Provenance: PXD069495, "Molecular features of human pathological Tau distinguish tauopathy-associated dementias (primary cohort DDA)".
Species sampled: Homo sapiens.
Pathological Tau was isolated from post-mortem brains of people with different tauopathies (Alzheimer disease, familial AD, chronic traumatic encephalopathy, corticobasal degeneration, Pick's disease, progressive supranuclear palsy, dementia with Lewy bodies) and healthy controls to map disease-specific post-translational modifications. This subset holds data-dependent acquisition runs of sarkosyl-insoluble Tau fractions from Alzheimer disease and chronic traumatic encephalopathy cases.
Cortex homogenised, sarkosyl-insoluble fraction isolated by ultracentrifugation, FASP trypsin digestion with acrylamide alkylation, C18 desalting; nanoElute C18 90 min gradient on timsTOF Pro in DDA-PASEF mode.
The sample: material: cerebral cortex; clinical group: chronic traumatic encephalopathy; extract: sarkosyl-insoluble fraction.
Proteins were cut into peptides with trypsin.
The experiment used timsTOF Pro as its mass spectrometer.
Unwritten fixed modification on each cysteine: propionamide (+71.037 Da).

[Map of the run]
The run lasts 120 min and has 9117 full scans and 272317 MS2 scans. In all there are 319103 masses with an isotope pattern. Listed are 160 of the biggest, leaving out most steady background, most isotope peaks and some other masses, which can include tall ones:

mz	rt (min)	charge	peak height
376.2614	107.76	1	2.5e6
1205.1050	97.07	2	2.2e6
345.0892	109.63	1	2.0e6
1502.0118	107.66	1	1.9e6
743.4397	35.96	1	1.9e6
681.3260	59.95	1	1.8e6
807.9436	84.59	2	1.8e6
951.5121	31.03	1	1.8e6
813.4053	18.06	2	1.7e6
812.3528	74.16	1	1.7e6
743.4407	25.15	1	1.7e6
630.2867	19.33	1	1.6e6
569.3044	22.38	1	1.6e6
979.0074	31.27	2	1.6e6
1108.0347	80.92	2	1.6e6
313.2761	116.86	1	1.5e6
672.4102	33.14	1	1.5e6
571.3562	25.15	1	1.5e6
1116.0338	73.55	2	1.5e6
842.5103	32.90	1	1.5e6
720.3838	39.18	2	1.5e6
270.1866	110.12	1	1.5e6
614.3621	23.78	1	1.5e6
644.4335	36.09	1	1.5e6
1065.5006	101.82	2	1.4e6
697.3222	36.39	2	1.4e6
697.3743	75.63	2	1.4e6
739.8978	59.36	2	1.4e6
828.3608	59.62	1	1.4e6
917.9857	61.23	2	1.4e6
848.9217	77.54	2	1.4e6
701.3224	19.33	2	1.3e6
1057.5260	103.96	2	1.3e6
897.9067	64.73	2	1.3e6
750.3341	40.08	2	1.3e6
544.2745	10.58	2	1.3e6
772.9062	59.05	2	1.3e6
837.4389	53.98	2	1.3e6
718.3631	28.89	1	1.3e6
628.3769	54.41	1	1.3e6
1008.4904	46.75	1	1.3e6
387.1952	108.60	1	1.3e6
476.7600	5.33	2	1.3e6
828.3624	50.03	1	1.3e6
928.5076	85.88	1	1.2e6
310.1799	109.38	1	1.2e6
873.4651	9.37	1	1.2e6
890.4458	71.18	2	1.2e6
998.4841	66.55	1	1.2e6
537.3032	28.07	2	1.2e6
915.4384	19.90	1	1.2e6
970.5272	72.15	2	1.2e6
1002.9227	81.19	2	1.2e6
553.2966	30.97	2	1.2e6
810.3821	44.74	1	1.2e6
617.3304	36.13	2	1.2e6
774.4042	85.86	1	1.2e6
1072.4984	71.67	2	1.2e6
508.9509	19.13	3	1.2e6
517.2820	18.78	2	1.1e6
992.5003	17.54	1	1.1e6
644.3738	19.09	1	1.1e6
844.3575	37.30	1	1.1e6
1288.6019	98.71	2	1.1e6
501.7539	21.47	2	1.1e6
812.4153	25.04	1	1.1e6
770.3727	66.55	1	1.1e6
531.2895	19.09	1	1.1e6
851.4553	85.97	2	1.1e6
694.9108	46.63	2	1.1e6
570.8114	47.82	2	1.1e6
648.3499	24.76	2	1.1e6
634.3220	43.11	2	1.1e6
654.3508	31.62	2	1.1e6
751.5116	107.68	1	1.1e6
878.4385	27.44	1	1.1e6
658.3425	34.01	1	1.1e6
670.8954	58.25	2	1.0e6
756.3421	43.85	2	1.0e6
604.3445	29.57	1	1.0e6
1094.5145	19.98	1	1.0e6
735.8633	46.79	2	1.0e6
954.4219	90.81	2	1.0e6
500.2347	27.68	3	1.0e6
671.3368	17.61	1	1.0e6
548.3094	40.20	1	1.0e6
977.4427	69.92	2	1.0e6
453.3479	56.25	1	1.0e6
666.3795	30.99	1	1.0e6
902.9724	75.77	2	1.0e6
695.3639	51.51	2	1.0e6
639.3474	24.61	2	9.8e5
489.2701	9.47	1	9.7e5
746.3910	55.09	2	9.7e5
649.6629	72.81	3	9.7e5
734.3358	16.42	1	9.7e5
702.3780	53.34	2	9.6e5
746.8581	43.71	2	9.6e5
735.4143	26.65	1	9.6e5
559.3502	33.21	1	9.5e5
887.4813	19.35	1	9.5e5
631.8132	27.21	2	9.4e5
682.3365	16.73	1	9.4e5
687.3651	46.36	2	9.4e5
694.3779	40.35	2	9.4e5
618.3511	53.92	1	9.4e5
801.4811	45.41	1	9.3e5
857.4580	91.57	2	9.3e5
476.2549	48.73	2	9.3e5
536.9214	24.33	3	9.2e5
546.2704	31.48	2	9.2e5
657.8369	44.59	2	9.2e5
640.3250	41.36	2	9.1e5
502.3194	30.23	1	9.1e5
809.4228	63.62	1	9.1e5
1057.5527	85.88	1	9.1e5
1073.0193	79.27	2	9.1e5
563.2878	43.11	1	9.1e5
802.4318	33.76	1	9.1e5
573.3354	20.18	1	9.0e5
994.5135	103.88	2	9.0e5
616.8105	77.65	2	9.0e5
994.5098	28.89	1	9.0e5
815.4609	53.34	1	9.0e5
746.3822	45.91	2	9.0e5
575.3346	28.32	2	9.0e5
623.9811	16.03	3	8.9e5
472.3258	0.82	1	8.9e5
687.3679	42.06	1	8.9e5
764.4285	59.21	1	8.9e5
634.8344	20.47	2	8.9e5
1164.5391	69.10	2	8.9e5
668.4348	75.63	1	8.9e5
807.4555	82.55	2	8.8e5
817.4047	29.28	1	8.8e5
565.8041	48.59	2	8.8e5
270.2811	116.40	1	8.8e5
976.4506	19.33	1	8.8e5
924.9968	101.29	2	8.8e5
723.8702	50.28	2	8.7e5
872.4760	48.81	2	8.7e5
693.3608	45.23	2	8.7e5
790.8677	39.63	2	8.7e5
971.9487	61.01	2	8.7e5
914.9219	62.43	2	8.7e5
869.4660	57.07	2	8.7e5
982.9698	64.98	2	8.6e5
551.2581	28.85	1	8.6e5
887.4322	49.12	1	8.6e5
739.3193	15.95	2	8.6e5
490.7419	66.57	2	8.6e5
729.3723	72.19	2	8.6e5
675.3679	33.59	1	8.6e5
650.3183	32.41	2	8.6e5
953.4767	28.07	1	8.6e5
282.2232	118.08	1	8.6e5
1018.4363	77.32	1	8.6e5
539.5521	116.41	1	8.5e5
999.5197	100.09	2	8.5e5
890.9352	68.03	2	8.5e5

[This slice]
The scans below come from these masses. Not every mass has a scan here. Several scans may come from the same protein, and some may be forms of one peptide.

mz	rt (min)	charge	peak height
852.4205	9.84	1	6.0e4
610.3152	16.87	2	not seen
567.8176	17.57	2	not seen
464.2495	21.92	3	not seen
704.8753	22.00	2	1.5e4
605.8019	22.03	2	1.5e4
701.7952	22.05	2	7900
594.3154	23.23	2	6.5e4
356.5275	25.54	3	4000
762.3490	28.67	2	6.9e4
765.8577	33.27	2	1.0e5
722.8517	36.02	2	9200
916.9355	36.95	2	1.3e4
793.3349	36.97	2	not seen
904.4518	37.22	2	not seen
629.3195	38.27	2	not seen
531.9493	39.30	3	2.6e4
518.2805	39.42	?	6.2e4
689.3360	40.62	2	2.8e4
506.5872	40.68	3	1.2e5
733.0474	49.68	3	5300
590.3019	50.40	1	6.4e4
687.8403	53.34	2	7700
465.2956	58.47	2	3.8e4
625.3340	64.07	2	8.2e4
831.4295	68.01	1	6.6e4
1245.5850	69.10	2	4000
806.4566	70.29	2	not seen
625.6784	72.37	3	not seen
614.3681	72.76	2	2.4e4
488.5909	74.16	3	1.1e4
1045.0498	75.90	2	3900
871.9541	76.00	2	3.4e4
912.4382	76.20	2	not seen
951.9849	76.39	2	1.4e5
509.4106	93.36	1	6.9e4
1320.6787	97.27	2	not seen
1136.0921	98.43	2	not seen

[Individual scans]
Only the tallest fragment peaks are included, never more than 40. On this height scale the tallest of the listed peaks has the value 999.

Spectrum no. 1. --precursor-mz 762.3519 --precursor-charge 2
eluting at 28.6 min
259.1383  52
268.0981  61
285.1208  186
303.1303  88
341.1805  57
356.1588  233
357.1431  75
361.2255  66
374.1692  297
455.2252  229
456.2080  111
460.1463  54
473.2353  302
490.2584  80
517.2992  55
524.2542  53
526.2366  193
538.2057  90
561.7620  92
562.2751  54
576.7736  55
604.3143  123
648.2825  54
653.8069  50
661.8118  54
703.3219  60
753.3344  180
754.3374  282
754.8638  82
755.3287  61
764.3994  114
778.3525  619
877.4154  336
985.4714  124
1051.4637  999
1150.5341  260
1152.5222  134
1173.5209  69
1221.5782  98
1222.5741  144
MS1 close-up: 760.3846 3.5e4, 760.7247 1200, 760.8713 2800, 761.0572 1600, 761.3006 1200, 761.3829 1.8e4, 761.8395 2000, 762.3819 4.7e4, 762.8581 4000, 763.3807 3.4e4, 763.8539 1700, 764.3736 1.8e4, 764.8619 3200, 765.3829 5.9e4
Fragment assignments: 490.26: y4, 778.35: y6, 877.42: y7, 1051.46: y8, 526.24: y8^2, 1150.53: y9, 1221.58: y10, 661.81: y11^2, 303.13: b3, 374.17: b4, 473.24: b5, 285.12: b3-H2O, 356.16: b4-H2O, 357.14: b4-NH3, 455.23: b5-H2O, 456.21: b5-NH3, 753.33: p-H2O^2, 1222.57: y10+i
Rank 1: SNTAVCVCNESVR
Chance of being right: 99%
From: Rho GTPase-activating protein 21 (ARHGAP21, Q5T5U3)

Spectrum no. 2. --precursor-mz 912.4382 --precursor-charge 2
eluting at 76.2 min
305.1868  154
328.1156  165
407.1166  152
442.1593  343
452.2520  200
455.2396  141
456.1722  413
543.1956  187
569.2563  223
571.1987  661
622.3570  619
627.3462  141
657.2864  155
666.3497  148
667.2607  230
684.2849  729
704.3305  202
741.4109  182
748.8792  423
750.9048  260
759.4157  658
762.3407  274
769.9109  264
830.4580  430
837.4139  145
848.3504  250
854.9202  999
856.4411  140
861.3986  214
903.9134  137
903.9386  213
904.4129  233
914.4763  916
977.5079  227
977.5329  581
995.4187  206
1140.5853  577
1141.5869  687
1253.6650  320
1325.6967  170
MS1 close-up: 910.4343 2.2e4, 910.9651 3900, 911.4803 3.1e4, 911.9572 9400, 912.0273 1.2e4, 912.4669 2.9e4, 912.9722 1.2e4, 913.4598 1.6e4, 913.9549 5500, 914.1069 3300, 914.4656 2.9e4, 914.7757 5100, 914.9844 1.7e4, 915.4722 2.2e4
Fragment assignments: 305.19: y3, 452.25: y4, 622.36: y6, 759.42: y7, 830.46: y8, 977.51: y9, 1140.59: y10, 1253.67: y11, 627.35: y11^2, 748.88: y13^2, 854.92: y15^2, 328.12: b3, 442.16: b4, 571.20: b5, 684.28: b6, 741.41: y7-H2O, 667.26: b6-NH3, 903.91: p-NH3^2, 455.24: internal HGLF, 456.17: internal PDNE, 569.26: internal PDNEL, 904.41: p-NH3^2+i, 1141.59: y10+i
Rank 1: DPDNELYFAHGLFSAK
Chance of being right: 99%
From: PI-PLC X domain-containing protein 3 (PLCXD3, Q63HM9)

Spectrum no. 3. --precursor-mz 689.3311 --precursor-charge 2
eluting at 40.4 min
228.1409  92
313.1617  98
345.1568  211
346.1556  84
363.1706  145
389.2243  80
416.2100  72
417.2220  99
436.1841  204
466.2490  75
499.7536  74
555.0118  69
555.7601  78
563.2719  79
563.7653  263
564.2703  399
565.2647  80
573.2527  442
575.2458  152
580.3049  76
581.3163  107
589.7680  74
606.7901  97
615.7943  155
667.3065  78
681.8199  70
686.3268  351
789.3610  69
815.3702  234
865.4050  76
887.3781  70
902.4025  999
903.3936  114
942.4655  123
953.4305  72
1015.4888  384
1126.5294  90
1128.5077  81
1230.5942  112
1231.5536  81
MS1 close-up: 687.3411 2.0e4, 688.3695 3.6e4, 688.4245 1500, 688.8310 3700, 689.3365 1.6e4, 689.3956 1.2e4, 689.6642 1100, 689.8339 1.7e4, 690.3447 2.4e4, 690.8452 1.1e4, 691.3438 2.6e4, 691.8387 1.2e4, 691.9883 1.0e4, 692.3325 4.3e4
Fragment assignments: 436.18: y3, 573.25: y4, 686.33: y5, 815.37: y6, 902.40: y7, 1015.49: y8, 1230.59: y10, 615.79: y10^2, 363.17: b3, 563.27: b5, 942.47: b8, 1231.55: b10, 1126.53: y9-NH3, 563.77: y9-NH3^2, 606.79: y10-H2O^2, 345.16: b3-H2O
Rank 1: FSQLSELHCDK
Chance of being right: 99%
From: Hemoglobin subunit delta (HBD, P02042) (or a close relative)

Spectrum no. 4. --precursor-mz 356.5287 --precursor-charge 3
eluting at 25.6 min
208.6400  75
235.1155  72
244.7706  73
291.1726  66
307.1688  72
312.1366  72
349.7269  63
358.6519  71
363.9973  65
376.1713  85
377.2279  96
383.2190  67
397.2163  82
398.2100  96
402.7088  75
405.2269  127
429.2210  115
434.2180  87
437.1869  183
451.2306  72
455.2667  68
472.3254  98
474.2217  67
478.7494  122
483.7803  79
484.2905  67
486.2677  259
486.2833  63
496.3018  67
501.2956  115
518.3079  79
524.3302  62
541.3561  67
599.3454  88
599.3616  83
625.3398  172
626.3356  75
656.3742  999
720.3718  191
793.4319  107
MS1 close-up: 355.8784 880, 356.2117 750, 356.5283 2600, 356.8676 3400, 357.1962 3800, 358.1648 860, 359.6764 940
Fragment assignments: 437.19: y3, 720.37: y6, 429.22: y7^2, 405.23: b4, 518.31: b5, 486.27: y4-CH4SO, 656.37: y6-CH4SO, 793.43: y7-CH4SO
Rank 1: IPHGLIM[Oxidation]DR
Chance of being right: 85%
From: Hypoxanthine-guanine phosphoribosyltransferase (HPRT1, P00492)

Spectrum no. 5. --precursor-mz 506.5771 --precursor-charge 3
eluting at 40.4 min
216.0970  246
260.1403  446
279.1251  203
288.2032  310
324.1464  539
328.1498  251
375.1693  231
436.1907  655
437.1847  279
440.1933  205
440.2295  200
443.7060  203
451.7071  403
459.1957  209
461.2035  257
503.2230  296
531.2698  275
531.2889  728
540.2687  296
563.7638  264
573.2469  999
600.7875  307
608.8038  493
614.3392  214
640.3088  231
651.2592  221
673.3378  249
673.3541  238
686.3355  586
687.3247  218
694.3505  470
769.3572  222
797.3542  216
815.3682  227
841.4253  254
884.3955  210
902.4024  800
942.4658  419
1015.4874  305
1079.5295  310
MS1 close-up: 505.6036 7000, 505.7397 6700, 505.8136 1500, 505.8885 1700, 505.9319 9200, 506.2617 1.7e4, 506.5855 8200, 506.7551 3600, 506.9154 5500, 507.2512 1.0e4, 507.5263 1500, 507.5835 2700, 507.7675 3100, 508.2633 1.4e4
Against scan 3, this peptide measures about 140.06 Da heavier. Recurring here: that scan's y3, y4, y5, y6, y7 and y8. Moved by the same mass: scan 3's b3 to 503.22 (b5 here).
Fragment assignments: 436.19: y3, 573.25: y4, 686.34: y5, 815.37: y6, 902.40: y7, 451.71: y7^2, 1015.49: y8, 375.17: b4, 503.22: b5, 797.35: y6-H2O, 884.40: y7-H2O, 563.76: y9-NH3^2, 260.14: a3, 216.10: internal SQ
Rank 1: GT[Dehydrated]FSQLSELHCDK
Chance of being right: 55%
Next best: GTFS[Dehydrated]QLSELHCDK [30%]
The fragments leave the site open.
From: Hemoglobin subunit delta (HBD, P02042) (or a close relative)

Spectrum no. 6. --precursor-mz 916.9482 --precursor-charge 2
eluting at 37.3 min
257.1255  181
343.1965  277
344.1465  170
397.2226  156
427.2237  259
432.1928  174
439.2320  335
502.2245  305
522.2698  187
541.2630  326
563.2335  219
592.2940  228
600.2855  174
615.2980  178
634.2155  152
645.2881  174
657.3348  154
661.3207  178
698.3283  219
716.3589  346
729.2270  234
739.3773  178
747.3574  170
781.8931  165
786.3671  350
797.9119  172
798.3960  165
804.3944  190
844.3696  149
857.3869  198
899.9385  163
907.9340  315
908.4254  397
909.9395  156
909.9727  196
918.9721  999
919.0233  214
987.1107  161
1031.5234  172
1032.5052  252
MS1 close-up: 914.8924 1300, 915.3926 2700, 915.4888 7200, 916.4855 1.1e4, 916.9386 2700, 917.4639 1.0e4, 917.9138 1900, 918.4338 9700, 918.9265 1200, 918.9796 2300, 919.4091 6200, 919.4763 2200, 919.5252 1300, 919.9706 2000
Fragment assignments: 747.36: y6, 502.22: b6, 615.30: b7, 716.36: b8, 657.33: y12-H2O^2, 786.37: b9-NH3, 907.93: p-H2O^2, 908.43: p-NH3^2, 257.13: internal QGA, 343.20: internal GALT
Rank 1: SASQGALTSPSVSFSNHR
Chance of being right: 60%
From: Rho GTPase-activating protein 21 (ARHGAP21, Q5T5U3), if the peptide is right

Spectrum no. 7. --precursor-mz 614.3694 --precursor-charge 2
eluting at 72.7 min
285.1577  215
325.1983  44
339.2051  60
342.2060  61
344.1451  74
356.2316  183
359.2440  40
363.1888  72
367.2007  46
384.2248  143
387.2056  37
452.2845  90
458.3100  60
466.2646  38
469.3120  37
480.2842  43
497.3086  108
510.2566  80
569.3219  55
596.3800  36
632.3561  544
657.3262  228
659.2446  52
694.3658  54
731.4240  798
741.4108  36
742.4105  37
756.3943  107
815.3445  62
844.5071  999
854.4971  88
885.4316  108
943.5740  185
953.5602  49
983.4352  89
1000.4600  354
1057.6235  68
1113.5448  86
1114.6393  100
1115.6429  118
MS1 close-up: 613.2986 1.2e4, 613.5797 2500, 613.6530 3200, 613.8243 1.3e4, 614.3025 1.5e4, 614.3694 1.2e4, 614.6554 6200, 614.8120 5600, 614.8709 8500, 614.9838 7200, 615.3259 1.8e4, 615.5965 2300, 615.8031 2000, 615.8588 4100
Fragment assignments: 359.24: y3, 458.31: y4, 632.36: y5, 731.42: y6, 844.51: y7, 943.57: y8, 1057.62: y9, 1114.64: y10, 285.16: b3, 384.22: b4, 497.31: b5, 596.38: b6, 367.20: b4-NH3, 480.28: b5-NH3, 356.23: a4, 469.31: a5, 387.21: internal LVC, 1115.64: y10+i
Rank 1: LGNVLVCVLAR
Chance of being right: 99%
From: Hemoglobin subunit delta (HBD, P02042) (or a close relative)

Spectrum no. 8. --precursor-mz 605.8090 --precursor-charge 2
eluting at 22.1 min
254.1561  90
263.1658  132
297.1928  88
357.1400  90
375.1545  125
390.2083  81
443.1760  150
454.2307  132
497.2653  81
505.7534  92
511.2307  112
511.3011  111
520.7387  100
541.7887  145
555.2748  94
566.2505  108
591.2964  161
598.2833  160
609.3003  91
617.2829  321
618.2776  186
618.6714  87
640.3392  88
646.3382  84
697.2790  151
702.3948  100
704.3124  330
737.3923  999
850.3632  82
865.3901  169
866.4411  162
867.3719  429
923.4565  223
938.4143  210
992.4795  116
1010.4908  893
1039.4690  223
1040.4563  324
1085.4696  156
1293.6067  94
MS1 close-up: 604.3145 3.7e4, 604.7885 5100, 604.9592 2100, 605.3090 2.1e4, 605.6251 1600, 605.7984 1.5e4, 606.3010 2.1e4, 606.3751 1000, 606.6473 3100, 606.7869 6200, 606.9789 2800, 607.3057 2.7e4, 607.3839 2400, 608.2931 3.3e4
Fragment assignments: 511.30: y4, 640.34: y5, 737.39: y6, 866.44: y7, 923.46: y8, 1010.49: y9, 505.75: y9^2, 555.27: y10^2, 992.48: y9-H2O, 454.23: internal PEQV
Rank 1: TVSGEPEQVHK
Chance of being right: 99%
From: RNA-binding protein Nova-2 (NOVA2, Q9UNW9)

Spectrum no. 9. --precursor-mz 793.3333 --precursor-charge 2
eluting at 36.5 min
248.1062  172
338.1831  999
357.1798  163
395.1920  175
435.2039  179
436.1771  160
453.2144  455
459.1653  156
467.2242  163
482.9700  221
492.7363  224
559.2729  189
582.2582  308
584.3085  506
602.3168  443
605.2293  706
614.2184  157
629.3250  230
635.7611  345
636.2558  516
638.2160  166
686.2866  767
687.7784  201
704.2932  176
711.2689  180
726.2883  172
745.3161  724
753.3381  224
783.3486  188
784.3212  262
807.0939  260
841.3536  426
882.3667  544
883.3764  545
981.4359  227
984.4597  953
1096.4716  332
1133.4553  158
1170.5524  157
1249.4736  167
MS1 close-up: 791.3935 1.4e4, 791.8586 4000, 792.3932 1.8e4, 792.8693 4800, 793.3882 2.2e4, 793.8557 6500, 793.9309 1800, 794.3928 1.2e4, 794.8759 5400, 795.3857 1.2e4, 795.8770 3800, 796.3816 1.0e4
Fragment assignments: no assignments
Rank 1: no peptide assigned

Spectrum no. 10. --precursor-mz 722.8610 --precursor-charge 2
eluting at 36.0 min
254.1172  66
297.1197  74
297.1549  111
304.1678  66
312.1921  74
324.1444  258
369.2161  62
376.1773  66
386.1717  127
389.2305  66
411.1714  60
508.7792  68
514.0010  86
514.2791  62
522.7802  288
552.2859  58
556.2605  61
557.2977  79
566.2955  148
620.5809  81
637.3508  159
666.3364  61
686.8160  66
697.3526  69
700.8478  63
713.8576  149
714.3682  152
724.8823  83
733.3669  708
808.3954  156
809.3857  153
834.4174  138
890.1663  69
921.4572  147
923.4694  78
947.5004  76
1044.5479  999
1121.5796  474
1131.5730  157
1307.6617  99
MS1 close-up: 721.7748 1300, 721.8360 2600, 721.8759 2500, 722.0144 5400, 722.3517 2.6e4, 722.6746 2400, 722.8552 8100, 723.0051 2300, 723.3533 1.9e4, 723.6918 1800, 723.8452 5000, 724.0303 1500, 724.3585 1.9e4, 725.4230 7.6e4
Fragment assignments: 808.40: y7, 921.46: y8, 1121.58: y10, 1307.66: y11, 324.14: b2, 411.17: b3, 637.35: b5, 508.78: y9-H2O^2, 552.29: y10-H2O^2, 713.86: p-H2O^2
Rank 1: HWSLISSQTTER
Chance of being right: 90%
From: Nesprin-1 (SYNE1, Q8NF91)

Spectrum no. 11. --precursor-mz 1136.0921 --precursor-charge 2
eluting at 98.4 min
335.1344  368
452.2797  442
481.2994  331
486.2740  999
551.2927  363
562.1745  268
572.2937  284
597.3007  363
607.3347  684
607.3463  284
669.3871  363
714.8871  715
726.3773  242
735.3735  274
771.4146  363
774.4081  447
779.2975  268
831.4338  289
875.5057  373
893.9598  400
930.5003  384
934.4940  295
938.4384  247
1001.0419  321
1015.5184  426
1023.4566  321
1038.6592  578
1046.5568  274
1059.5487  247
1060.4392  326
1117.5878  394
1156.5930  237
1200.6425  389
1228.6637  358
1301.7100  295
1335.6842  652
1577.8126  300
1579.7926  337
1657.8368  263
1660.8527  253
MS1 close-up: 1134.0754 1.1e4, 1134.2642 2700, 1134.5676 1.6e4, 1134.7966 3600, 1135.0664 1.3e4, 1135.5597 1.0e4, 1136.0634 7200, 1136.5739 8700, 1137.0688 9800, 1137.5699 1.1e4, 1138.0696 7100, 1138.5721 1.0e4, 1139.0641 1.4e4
Fragment assignments: 607.35: y5, 831.43: y7, 930.50: y8, 1228.66: y11, 714.89: y13^2, 1657.84: y16, 486.27: b4, 1156.59: b11, 1577.81: b15, 934.49: y18-NH3^2, 597.30: b5-NH3
Rank 1: VCLVQGTAEALNAVHSFIAEK
Chance of being right: 90%
From: RNA-binding protein Nova-2 (NOVA2, Q9UNW9)

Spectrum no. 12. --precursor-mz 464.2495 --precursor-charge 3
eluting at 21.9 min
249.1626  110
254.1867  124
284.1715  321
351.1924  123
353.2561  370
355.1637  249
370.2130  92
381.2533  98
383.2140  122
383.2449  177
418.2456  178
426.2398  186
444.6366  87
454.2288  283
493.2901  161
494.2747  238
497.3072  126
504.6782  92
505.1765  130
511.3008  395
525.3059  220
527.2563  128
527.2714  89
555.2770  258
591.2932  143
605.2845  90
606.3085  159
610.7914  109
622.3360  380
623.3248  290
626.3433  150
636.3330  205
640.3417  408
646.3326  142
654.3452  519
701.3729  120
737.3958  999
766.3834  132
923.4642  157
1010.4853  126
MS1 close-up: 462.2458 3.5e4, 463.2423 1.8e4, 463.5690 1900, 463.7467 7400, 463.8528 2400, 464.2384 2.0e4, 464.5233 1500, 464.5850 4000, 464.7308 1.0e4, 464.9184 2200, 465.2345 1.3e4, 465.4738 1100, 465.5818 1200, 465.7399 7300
Relative to scan 8, this peptide measures about 180.12 Da heavier. The peaks in common include that scan's y4, y5, y6, y8, y9 and y10^2.
Fragment assignments: 284.17: y2, 383.24: y3, 511.30: y4, 640.34: y5, 737.40: y6, 923.46: y8, 1010.49: y9, 555.28: y10^2, 646.33: y12^2, 381.25: b4, 525.31: b6, 654.35: b7, 493.29: y4-H2O, 494.27: y4-NH3, 622.34: y5-H2O, 623.32: y5-NH3, 636.33: b7-H2O, 254.19: a3, 353.26: a4, 497.31: a6, 355.16: internal PEQ, 454.23: internal PEQV, 591.29: internal PEQVH
Rank 1: VVT[Dehydrated]VSGEPEQVHK
Chance of being right: 85%
From: RNA-binding protein Nova-2 (NOVA2, Q9UNW9)

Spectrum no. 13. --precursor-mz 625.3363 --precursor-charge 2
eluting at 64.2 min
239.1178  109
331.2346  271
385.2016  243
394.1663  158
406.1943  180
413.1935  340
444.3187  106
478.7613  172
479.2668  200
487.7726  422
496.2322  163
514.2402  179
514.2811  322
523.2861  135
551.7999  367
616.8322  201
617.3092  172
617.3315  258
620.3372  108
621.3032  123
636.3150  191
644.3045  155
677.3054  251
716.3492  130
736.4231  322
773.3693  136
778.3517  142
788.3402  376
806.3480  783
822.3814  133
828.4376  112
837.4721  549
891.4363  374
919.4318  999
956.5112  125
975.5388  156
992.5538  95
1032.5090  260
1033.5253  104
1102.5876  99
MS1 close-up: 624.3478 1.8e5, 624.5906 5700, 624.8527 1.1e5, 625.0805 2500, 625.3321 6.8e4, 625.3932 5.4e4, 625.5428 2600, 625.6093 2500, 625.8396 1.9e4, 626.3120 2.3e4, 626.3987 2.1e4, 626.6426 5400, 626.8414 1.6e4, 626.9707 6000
Fragment assignments: no assignments
Rank 1: not identified

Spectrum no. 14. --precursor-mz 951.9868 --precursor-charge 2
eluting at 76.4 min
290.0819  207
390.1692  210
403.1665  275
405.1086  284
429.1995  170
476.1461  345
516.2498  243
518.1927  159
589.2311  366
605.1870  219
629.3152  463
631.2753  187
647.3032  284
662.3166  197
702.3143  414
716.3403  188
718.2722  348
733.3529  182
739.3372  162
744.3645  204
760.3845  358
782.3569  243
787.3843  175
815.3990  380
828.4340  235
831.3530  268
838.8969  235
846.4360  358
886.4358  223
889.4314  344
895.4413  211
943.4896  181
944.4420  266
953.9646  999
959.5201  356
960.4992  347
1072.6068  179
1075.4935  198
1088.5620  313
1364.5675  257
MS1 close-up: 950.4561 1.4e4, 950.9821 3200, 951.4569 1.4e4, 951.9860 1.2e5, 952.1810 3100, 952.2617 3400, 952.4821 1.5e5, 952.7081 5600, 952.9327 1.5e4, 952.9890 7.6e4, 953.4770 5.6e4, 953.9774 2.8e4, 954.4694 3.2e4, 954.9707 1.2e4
Fragment assignments: 959.52: y8, 1088.56: y9, 815.40: b7, 944.44: b8
Rank 1: KELEDSLERISDQGQR
Chance of being right: 50%
Next best: TRQQNISMQRQENLR via the M+1 peak [10%]
More than one peptide fits the precursor and some of the fragments.
From: Huntingtin-interacting protein 1 (HIP1, O00291), if the peptide is right

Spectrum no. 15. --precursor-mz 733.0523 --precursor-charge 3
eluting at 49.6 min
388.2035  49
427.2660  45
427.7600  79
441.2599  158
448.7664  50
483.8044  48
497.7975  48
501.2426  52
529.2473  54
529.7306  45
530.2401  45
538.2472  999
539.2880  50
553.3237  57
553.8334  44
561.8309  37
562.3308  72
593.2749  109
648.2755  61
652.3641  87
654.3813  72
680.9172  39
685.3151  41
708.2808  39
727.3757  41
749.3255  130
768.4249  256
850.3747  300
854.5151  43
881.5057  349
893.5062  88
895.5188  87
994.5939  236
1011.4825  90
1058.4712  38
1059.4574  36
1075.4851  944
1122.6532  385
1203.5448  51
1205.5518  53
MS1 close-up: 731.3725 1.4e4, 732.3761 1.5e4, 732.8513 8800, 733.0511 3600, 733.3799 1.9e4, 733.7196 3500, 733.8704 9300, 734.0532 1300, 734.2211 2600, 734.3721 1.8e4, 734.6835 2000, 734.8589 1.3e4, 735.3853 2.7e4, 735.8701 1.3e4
Fragment assignments: 501.24: y4, 648.28: y5, 749.33: y6, 850.37: y7, 1075.49: y9, 538.25: y9^2, 1203.54: y10, 654.38: b6, 768.42: b7, 881.51: b8, 441.26: b8^2, 994.59: b9, 497.80: b9^2, 1122.65: b10, 561.83: b10^2, 1011.48: y9-CH4SO, 529.73: y9-NH3^2, 593.27: y10-H2O^2, 727.38: p-NH3^3, 652.36: internal PEVVNI
Rank 1: TKPEVVNILQPQTTM[Oxidation]NPDR
Chance of being right: 99%
From: RNA-binding protein Nova-2 (NOVA2, Q9UNW9)

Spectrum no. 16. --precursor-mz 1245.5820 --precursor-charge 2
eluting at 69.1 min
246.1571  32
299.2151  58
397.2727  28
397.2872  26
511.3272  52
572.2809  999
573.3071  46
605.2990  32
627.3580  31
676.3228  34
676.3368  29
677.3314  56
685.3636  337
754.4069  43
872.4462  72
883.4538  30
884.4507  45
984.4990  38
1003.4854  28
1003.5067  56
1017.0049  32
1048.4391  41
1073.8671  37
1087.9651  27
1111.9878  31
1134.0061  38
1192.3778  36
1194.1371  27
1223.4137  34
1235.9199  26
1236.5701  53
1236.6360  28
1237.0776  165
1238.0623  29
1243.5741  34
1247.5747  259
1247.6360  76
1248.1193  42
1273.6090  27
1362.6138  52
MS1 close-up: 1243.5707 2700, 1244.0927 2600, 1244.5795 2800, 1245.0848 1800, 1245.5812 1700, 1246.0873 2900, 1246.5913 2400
Fragment assignments: 246.16: y2, 572.28: y5, 685.36: y6, 1247.57: y10, 1362.61: y11, 397.29: b4, 511.33: b5, 754.41: b7, 883.45: b8, 984.50: b9, 1243.57: b12, 1087.97: y19-H2O^2, 1236.57: p-H2O^2, 1237.08: p-NH3^2
Rank 1: ILAVNDQETGSDTTCWLPNDAR
Chance of being right: 90%
From: Rho GTPase-activating protein 21 (ARHGAP21, Q5T5U3)

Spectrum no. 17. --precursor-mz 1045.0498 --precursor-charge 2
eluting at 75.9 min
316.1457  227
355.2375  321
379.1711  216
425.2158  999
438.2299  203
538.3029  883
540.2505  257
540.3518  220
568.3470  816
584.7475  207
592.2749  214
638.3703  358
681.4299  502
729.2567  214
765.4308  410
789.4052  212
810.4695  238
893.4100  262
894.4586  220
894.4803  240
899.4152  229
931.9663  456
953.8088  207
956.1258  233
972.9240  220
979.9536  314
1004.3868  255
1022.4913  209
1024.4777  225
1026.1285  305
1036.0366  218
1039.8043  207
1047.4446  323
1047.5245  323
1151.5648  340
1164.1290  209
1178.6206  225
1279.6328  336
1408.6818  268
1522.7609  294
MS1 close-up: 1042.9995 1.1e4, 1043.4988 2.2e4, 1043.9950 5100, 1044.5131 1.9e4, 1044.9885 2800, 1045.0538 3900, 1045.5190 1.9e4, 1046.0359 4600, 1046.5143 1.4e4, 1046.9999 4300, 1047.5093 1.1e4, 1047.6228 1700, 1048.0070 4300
Fragment assignments: 425.22: y3, 538.30: y4, 765.43: y6, 894.46: y7, 1151.56: y9, 1279.63: y10, 1408.68: y11, 931.97: y15^2, 355.24: b3, 568.35: b5, 681.43: b6, 810.47: b7, 1178.62: b10-NH3, 540.35: a5, 1036.04: p-H2O^2
Rank 1: LLQNVLEQEQEQVLYSR
Chance of being right: 99%
From: Nesprin-1 (SYNE1, Q8NF91)

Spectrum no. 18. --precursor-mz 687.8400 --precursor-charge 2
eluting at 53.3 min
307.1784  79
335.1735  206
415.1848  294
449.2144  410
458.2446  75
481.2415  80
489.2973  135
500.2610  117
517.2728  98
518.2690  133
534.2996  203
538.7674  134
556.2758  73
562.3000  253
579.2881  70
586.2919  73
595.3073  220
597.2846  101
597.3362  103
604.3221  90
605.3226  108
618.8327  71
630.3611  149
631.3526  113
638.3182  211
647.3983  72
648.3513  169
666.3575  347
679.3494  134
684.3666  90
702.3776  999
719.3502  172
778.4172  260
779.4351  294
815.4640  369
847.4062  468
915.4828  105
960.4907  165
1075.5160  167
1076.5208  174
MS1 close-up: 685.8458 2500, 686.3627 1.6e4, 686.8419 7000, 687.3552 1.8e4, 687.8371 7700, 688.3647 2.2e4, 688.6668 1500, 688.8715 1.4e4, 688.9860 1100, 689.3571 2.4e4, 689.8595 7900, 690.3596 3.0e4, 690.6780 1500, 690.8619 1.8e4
Fragment assignments: 489.30: y3, 604.32: y4, 719.35: y5, 847.41: y6, 960.49: y7, 1075.52: y8, 415.18: b4, 586.29: y9-NH3^2, 638.32: b6-H2O, 1076.52: y8+i
Rank 1: ADIDIQDDKWR
Chance of being right: 99%
From: Rho GTPase-activating protein 21 (ARHGAP21, Q5T5U3)

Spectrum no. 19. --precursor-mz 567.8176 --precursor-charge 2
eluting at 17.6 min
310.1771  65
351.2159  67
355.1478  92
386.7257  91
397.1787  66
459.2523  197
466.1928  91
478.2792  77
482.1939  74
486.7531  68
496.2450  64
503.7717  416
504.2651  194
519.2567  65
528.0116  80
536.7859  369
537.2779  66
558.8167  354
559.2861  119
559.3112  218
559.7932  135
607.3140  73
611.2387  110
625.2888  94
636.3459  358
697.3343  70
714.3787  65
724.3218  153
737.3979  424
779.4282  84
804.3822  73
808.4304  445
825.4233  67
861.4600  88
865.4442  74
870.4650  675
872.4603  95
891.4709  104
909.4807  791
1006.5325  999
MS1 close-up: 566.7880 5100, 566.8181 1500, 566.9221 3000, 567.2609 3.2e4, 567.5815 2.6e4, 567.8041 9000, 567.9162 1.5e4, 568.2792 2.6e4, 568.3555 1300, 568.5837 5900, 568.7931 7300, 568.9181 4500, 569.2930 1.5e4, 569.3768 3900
Fragment assignments: 478.28: y4, 636.35: y6, 737.40: y7, 808.43: y8, 909.48: y9, 1006.53: y10, 503.77: y10^2, 861.46: b9, 891.47: y9-H2O, 310.18: b3-NH3, 558.82: p-H2O^2, 559.31: p-NH3^2
Rank 1: KPTATGTFGVR
Chance of being right: 99%
From: Rho GTPase-activating protein 21 (ARHGAP21, Q5T5U3)

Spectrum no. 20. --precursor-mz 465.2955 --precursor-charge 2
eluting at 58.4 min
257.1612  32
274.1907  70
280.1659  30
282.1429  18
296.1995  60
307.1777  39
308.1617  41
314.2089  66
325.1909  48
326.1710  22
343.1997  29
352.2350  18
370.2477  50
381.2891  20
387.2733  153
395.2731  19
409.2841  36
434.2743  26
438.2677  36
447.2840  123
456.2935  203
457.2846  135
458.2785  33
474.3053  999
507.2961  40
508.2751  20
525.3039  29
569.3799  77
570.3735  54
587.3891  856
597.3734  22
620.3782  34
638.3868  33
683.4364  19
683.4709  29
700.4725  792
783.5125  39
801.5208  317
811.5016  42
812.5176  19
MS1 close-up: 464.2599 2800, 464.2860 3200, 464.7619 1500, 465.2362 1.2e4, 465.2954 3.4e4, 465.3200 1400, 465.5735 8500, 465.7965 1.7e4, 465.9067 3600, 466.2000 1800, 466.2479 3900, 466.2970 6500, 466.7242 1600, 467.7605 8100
Fragment assignments: 274.19: y2, 387.27: y3, 474.31: y4, 587.39: y5, 700.47: y6, 801.52: y7, 343.20: b3, 257.16: y2-NH3, 370.25: y3-NH3, 457.28: y4-NH3, 569.38: y5-H2O, 783.51: y7-H2O, 325.19: b3-H2O, 326.17: b3-NH3, 438.27: b4-H2O, 525.30: b5-H2O, 638.39: b6-H2O, 456.29: p-H2O^2, 296.20: internal LLS-H2O, 314.21: internal LLS
Rank 1: QTLLSLVR
Chance of being right: 99%
From: Hypoxanthine-guanine phosphoribosyltransferase (HPRT1, P00492)

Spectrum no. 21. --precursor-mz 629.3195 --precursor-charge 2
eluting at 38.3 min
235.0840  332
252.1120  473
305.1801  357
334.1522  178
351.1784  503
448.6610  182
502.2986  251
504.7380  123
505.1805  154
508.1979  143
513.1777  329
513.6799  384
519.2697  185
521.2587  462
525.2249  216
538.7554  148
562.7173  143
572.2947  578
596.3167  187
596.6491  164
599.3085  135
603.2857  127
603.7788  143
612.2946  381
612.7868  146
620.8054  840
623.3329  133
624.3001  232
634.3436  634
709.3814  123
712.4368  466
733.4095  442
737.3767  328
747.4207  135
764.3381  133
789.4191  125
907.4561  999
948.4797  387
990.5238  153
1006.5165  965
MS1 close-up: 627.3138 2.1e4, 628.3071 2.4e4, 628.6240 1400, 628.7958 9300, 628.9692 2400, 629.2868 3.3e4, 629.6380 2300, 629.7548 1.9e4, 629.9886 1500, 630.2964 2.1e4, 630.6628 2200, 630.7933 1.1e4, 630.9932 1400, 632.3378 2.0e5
Fragment assignments: 305.18: y3, 521.26: y5, 634.34: y6, 733.41: y7, 907.46: y8, 1006.52: y9, 572.29: y10^2, 252.11: b2, 351.18: b3, 525.22: b4, 624.30: b5, 737.38: b6, 235.08: b2-NH3, 334.15: b3-NH3, 508.20: b4-NH3, 709.38: a6, 620.81: p-NH3^2
Rank 1: NHVCVISETGK
Chance of being right: 99%
From: Hypoxanthine-guanine phosphoribosyltransferase (HPRT1, P00492)

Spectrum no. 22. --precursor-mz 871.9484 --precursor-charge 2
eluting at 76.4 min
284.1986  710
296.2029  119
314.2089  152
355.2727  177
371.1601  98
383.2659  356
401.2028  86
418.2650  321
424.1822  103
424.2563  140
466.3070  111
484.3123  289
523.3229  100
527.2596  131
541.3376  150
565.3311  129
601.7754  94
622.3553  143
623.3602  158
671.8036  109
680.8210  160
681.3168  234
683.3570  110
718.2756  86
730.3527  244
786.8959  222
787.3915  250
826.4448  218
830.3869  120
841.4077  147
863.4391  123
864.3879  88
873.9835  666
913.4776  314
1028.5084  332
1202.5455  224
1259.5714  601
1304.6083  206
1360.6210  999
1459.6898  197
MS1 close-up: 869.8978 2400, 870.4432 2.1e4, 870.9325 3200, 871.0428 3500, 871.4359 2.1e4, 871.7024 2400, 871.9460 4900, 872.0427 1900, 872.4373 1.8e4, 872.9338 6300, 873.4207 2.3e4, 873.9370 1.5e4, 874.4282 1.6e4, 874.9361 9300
Fragment assignments: 418.27: y4, 565.33: y5, 622.36: y6, 826.44: y8, 913.48: y9, 1028.51: y10, 1202.55: y11, 601.78: y11^2, 1259.57: y12, 1360.62: y13, 680.82: y13^2, 1459.69: y14, 730.35: y14^2, 786.90: y15^2, 284.20: b3, 383.27: b4, 484.31: b5, 541.34: b6, 314.21: y3-NH3, 671.80: y13-H2O^2, 466.31: b5-H2O, 523.32: b6-H2O, 355.27: a4, 863.44: p-NH3^2, 681.32: y13^2+i, 787.39: y15^2+i
Rank 1: AVLVTGCDSGFGFSLAK
Chance of being right: 99%
From: D-beta-hydroxybutyrate dehydrogenase, mitochondrial (BDH1, Q02338)

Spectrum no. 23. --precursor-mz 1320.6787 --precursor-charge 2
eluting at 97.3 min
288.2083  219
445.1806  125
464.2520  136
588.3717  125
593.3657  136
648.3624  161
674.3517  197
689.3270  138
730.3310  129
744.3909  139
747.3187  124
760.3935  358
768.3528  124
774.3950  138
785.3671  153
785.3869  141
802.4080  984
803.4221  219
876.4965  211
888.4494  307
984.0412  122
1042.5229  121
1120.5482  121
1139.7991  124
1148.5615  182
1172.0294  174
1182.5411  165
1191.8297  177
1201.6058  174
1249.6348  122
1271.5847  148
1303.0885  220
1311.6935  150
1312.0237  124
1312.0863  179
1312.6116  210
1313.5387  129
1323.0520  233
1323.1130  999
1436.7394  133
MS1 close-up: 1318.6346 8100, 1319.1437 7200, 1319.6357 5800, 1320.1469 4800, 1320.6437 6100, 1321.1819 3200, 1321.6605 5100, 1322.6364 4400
Fragment assignments: 760.39: y7, 888.45: y8, 1201.61: y11, 674.35: b6, 802.41: b7, 785.39: b7-NH3, 1311.69: p-H2O^2
Rank 1: LANVFEQPVAEQIEAIQQAEDGLK
Chance of being right: 60%
From: Nesprin-1 (SYNE1, Q8NF91), if the peptide is right

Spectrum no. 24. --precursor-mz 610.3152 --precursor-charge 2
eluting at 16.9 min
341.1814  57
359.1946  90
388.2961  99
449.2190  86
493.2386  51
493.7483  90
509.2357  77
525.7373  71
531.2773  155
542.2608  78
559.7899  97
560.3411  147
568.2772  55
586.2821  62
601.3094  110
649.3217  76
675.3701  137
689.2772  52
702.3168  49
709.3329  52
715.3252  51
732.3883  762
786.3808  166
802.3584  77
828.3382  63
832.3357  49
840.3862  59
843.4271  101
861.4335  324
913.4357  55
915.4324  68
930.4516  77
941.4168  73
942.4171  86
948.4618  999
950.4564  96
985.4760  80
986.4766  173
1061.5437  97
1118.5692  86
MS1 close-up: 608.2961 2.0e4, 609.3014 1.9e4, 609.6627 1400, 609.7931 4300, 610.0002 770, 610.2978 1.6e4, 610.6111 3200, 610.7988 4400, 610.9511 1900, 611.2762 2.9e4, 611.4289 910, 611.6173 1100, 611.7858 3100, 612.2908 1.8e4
Fragment assignments: 388.30: y3, 560.34: y5, 675.37: y6, 732.39: y7, 861.43: y8, 948.46: y9, 1061.54: y10, 531.28: y10^2, 1118.57: y11, 559.79: y11^2, 359.19: b4, 832.34: b9, 843.43: y8-H2O, 930.45: y9-H2O, 341.18: b4-H2O, 942.42: b10-H2O, 601.31: p-H2O^2
Rank 1: TGLSEGDGDKLK
Chance of being right: 99%
From: Rho GTPase-activating protein 21 (ARHGAP21, Q5T5U3)

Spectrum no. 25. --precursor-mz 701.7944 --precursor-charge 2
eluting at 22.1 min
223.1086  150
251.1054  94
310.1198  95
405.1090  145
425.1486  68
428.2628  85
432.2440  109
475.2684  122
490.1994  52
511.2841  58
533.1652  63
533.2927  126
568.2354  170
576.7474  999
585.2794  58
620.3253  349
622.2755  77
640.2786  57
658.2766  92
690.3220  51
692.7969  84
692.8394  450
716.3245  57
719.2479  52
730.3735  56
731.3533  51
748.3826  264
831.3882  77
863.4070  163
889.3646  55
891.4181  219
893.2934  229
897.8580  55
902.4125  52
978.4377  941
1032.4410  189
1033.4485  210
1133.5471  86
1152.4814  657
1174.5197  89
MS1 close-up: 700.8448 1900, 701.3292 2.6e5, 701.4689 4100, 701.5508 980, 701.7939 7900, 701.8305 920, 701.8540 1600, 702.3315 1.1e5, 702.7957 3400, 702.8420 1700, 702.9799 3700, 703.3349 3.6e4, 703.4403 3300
Fragment assignments: 432.24: y4, 533.29: y5, 620.33: y6, 748.38: y7, 863.41: y8, 978.44: y9, 1152.48: y10, 576.75: y10^2, 658.28: y11^2, 251.11: b2, 425.15: b3, 730.37: y7-H2O, 731.35: y7-NH3, 568.24: y10-NH3^2, 223.11: a2, 405.11: internal CN[Deamidated]D, 533.17: internal CN[Deamidated]DQ
Rank 1: SYCN[Deamidated]DQSTGDIK
Chance of being right: 99%
From: Hypoxanthine-guanine phosphoribosyltransferase (HPRT1, P00492)

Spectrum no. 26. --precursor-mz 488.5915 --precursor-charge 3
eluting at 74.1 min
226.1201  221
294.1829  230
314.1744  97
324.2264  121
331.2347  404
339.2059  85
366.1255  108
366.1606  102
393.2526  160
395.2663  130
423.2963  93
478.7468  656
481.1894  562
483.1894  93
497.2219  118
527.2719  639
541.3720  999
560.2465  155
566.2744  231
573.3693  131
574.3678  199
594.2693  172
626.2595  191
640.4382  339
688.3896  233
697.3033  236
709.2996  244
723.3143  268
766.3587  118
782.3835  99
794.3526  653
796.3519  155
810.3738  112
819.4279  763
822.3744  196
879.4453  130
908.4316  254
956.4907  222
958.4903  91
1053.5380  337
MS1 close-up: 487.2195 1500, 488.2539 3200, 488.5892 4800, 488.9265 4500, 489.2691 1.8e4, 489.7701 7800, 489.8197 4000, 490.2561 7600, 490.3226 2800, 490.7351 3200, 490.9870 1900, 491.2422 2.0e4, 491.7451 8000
Fragment assignments: 527.27: b6, 1053.54: b11
Rank 1: ATSAVPSDNLPTYK
Chance of being right: 40%
Next best: KGTTADTSELEALK [5%]
More than one peptide fits the precursor and some of the fragments.
From: Ras-related protein M-Ras (MRAS, O14807), if the peptide is right

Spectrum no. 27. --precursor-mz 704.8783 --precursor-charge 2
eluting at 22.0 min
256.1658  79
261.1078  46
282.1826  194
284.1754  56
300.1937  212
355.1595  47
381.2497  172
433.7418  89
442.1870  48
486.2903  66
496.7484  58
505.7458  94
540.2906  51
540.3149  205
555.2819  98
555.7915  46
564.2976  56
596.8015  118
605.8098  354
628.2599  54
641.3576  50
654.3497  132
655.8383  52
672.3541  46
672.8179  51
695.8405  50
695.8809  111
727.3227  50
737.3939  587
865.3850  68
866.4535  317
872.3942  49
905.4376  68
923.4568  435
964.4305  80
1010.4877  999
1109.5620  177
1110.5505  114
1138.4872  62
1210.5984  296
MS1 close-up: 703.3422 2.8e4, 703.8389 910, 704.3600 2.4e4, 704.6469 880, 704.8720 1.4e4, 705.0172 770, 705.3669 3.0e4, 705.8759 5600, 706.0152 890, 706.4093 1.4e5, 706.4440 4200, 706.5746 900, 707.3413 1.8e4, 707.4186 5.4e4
Relative to scan 12, this peptide measures about 18.02 Da heavier. Recurring here: that scan's y2, y6, y8, y9 and y10^2. Shifted by that mass: scan 12's b7 to 672.35.
Fragment assignments: 284.18: y2, 737.39: y6, 866.45: y7, 923.46: y8, 1010.49: y9, 505.75: y9^2, 1109.56: y10, 555.28: y10^2, 1210.60: y11, 605.81: y11^2, 300.19: b3, 486.29: b5, 672.35: b7, 905.44: y8-H2O, 496.75: y9-H2O^2, 596.80: y11-H2O^2, 282.18: b3-H2O, 381.25: b4-H2O, 654.35: b7-H2O, 695.88: p-H2O^2, 355.16: internal PEQ
Rank 1: VVTVSGEPEQVHK
Chance of being right: 99%
From: RNA-binding protein Nova-2 (NOVA2, Q9UNW9)

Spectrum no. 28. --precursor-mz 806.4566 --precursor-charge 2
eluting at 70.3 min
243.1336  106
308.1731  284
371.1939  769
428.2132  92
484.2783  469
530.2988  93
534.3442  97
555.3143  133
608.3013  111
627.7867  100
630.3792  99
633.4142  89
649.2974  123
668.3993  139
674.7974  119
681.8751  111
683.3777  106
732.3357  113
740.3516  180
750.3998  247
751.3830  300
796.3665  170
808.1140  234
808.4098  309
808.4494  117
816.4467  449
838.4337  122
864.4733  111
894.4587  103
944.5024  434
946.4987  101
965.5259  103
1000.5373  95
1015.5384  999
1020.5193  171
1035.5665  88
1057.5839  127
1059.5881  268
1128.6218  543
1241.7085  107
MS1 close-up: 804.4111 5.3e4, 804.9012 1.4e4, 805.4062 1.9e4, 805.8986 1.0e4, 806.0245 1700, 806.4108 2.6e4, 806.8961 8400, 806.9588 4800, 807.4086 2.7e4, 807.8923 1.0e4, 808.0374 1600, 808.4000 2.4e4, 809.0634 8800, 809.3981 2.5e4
Fragment assignments: 630.38: y5, 816.45: y7, 944.50: y8, 1015.54: y9, 1128.62: y10, 1241.71: y11, 243.13: b2, 371.19: b3, 484.28: b4, 668.40: b6, 428.21: internal GEQL
Rank 1: IEQIIAQGEQLIEK
Chance of being right: 99%
From: Nesprin-1 (SYNE1, Q8NF91)

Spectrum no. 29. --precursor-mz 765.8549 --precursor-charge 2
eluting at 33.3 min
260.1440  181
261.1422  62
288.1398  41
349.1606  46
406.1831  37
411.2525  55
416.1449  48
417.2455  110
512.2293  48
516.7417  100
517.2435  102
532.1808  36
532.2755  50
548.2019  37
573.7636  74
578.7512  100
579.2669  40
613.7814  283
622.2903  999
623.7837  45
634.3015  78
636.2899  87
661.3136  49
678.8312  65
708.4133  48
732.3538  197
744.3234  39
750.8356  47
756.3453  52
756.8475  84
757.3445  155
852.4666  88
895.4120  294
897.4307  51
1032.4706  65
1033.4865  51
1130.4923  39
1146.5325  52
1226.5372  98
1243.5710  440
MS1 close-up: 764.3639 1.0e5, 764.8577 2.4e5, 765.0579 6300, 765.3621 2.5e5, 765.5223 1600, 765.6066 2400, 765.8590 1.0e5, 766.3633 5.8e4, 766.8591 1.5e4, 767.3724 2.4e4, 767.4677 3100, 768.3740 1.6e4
Fragment assignments: 417.25: y3, 532.28: y4, 661.31: y5, 732.35: y6, 895.41: y7, 1032.47: y8, 516.74: y8^2, 1146.53: y9, 573.76: y9^2, 1243.57: y10, 622.29: y10^2, 678.83: y11^2, 288.14: b2, 636.29: b5, 1226.54: y10-NH3, 613.78: y10-NH3^2, 260.14: a2, 756.85: p-H2O^2, 757.34: p-NH3^2, 349.16: internal PNH, 512.23: internal PNHY, 517.24: y8^2+i
Rank 1: CIPNHYAEDLER
Chance of being right: 99%
From: Hypoxanthine-guanine phosphoribosyltransferase (HPRT1, P00492)

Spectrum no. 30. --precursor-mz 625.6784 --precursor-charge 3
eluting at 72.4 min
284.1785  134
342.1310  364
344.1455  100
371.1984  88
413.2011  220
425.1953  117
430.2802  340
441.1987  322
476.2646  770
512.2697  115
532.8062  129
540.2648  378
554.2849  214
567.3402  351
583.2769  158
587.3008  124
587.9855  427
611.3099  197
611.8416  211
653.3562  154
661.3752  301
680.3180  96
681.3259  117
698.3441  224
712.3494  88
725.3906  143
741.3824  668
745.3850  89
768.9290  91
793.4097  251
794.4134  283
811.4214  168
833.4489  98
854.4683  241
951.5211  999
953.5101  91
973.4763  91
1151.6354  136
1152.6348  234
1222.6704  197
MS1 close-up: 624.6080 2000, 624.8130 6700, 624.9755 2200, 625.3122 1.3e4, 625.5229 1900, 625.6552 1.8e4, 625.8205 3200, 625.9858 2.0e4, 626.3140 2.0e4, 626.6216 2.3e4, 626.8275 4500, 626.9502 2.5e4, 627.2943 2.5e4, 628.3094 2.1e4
Fragment assignments: 430.28: y4, 567.34: y5, 741.38: y6, 371.20: y6^2, 854.47: y7, 951.52: y8, 476.26: y8^2, 532.81: y9^2, 1151.64: y10, 1222.67: y11, 611.84: y11^2, 661.38: y12^2, 587.99: y16^3, 554.28: b5, 653.36: b6, 811.42: b8, 794.41: b15^2, 793.41: b8-H2O, 342.13: internal PED, 344.15: internal EDV, 425.20: internal LCH, 441.20: internal PEDV, 540.26: internal PEDVV
Rank 1: IPEDVVASLPLCHAALR
Chance of being right: 99%
From: Nesprin-1 (SYNE1, Q8NF91)

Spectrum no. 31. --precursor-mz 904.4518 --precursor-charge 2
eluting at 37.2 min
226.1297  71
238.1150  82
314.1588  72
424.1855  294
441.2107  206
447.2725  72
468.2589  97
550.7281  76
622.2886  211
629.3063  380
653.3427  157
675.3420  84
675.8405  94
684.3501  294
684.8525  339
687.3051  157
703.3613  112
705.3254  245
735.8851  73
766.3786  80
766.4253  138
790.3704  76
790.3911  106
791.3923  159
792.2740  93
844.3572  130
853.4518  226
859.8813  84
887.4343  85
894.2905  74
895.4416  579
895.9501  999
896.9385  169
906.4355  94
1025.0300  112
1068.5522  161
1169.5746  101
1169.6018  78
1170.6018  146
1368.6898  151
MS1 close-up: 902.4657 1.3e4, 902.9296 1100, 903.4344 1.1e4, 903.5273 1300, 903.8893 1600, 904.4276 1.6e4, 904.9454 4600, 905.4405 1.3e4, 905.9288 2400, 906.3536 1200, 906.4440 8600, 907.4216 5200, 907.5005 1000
Fragment assignments: 468.26: y4, 653.34: y6, 766.43: y7, 853.45: y8, 1068.55: y10, 1169.60: y11, 684.35: y13^2, 441.21: b4, 675.34: y13-H2O^2, 675.84: y13-NH3^2, 424.19: b4-NH3, 622.29: b6-NH3, 895.44: p-H2O^2, 895.95: p-NH3^2, 684.85: y13^2+i
Rank 1: QPSQPTTSQSLGQLQAH
Chance of being right: 90%
From: Isoform 3 of Synaptotagmin-7 (SYT7, O43581-3) (or a close relative)

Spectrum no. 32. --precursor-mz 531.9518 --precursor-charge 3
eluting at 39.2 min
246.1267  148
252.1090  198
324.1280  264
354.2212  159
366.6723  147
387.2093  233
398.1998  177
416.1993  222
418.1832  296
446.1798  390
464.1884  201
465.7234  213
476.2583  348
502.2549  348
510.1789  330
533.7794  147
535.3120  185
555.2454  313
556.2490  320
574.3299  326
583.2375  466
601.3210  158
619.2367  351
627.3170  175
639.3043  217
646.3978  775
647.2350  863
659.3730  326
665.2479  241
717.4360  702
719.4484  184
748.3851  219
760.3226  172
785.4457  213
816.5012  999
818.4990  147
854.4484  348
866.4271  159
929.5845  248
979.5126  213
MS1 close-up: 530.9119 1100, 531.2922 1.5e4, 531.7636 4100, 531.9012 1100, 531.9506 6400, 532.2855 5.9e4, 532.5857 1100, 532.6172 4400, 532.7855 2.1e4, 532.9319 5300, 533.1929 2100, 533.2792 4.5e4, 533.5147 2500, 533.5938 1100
Fragment assignments: 646.40: y5, 717.44: y6, 816.50: y7, 929.58: y8, 659.37: y12^2, 665.25: b6, 464.19: b5-CH4SO, 510.18: b5-H2O, 647.24: b6-H2O, 760.32: b7-H2O, 465.72: b9-H2O^2, 252.11: internal GGH, 387.21: internal LCV
Rank 1: EM[Oxidation]GGHHIVALCVLK
Chance of being right: 90%
From: Hypoxanthine-guanine phosphoribosyltransferase (HPRT1, P00492)

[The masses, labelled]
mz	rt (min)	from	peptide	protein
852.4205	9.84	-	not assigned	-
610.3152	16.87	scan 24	TGLSEGDGDKLK	ARHGAP21
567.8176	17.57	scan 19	KPTATGTFGVR	ARHGAP21
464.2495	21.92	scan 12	VVT[Dehydrated]VSGEPEQVHK	NOVA2
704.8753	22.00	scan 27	VVTVSGEPEQVHK	NOVA2
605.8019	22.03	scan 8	TVSGEPEQVHK	NOVA2
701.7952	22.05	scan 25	SYCN[Deamidated]DQSTGDIK	HPRT1
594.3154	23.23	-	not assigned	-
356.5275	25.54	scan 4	IPHGLIM[Oxidation]DR	HPRT1
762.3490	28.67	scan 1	SNTAVCVCNESVR	ARHGAP21
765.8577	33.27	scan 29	CIPNHYAEDLER	HPRT1
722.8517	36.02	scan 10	HWSLISSQTTER	SYNE1
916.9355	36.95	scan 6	SASQGALTSPSVSFSNHR (uncertain)	ARHGAP21, if the peptide is right
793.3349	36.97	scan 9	not assigned	-
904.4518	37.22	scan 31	QPSQPTTSQSLGQLQAH	SYT7 (or a close relative)
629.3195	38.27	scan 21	NHVCVISETGK	HPRT1
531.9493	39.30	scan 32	EM[Oxidation]GGHHIVALCVLK	HPRT1
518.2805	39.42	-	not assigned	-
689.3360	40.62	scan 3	FSQLSELHCDK	HBD (or a close relative)
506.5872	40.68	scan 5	GT[Dehydrated]FSQLSELHCDK (site uncertain)	HBD (or a close relative)
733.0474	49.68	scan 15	TKPEVVNILQPQTTM[Oxidation]NPDR	NOVA2
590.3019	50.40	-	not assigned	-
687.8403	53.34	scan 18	ADIDIQDDKWR	ARHGAP21
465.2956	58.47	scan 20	QTLLSLVR	HPRT1
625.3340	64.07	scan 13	not assigned	-
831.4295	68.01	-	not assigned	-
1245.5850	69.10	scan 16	ILAVNDQETGSDTTCWLPNDAR	ARHGAP21
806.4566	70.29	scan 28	IEQIIAQGEQLIEK	SYNE1
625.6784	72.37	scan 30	IPEDVVASLPLCHAALR	SYNE1
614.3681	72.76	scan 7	LGNVLVCVLAR	HBD (or a close relative)
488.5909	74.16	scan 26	ATSAVPSDNLPTYK (only a guess)	MRAS, if the peptide is right
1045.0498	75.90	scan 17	LLQNVLEQEQEQVLYSR	SYNE1
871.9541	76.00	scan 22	AVLVTGCDSGFGFSLAK	BDH1
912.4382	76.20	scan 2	DPDNELYFAHGLFSAK	PLCXD3
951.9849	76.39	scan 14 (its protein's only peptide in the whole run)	KELEDSLERISDQGQR (uncertain)	HIP1, if the peptide is right (rests on one peptide)
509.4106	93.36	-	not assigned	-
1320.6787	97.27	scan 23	LANVFEQPVAEQIEAIQQAEDGLK (uncertain)	SYNE1, if the peptide is right
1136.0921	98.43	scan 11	VCLVQGTAEALNAVHSFIAEK	NOVA2

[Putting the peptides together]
- Scans 1, 16, 18, 19 and 24: 5 peptides of Rho GTPase-activating protein 21 (ARHGAP21, Q5T5U3). These scans cover residues 7-18, 260-272, 757-778, 1138-1148 and 1204-1214 of its 1958 residues. Scan 6 may belong here too.
- Scans 3, 5 and 7: 3 peptides of Hemoglobin subunit delta (HBD, P02042). These scans cover residues 84-96 and 107-117 of its 147 residues.
- Scans 4, 20, 21, 25, 29 and 32: 6 peptides of Hypoxanthine-guanine phosphoribosyltransferase (HPRT1, P00492). These scans cover residues 23-34, 37-45, 56-69, 104-115, 144-151 and 203-213 of its 218 residues.
- Scans 8, 11, 12, 15 and 27: 4 peptides of RNA-binding protein Nova-2 (NOVA2, Q9UNW9). These scans cover residues 82-102, 111-129 and 179-191 of its 492 residues.
- Scans 10, 17, 28 and 30: 4 peptides of Nesprin-1 (SYNE1, Q8NF91). These scans cover residues 5698-5714, 6312-6328, 7436-7447 and 8163-8176 of its 8797 residues. Scan 23 may belong here too.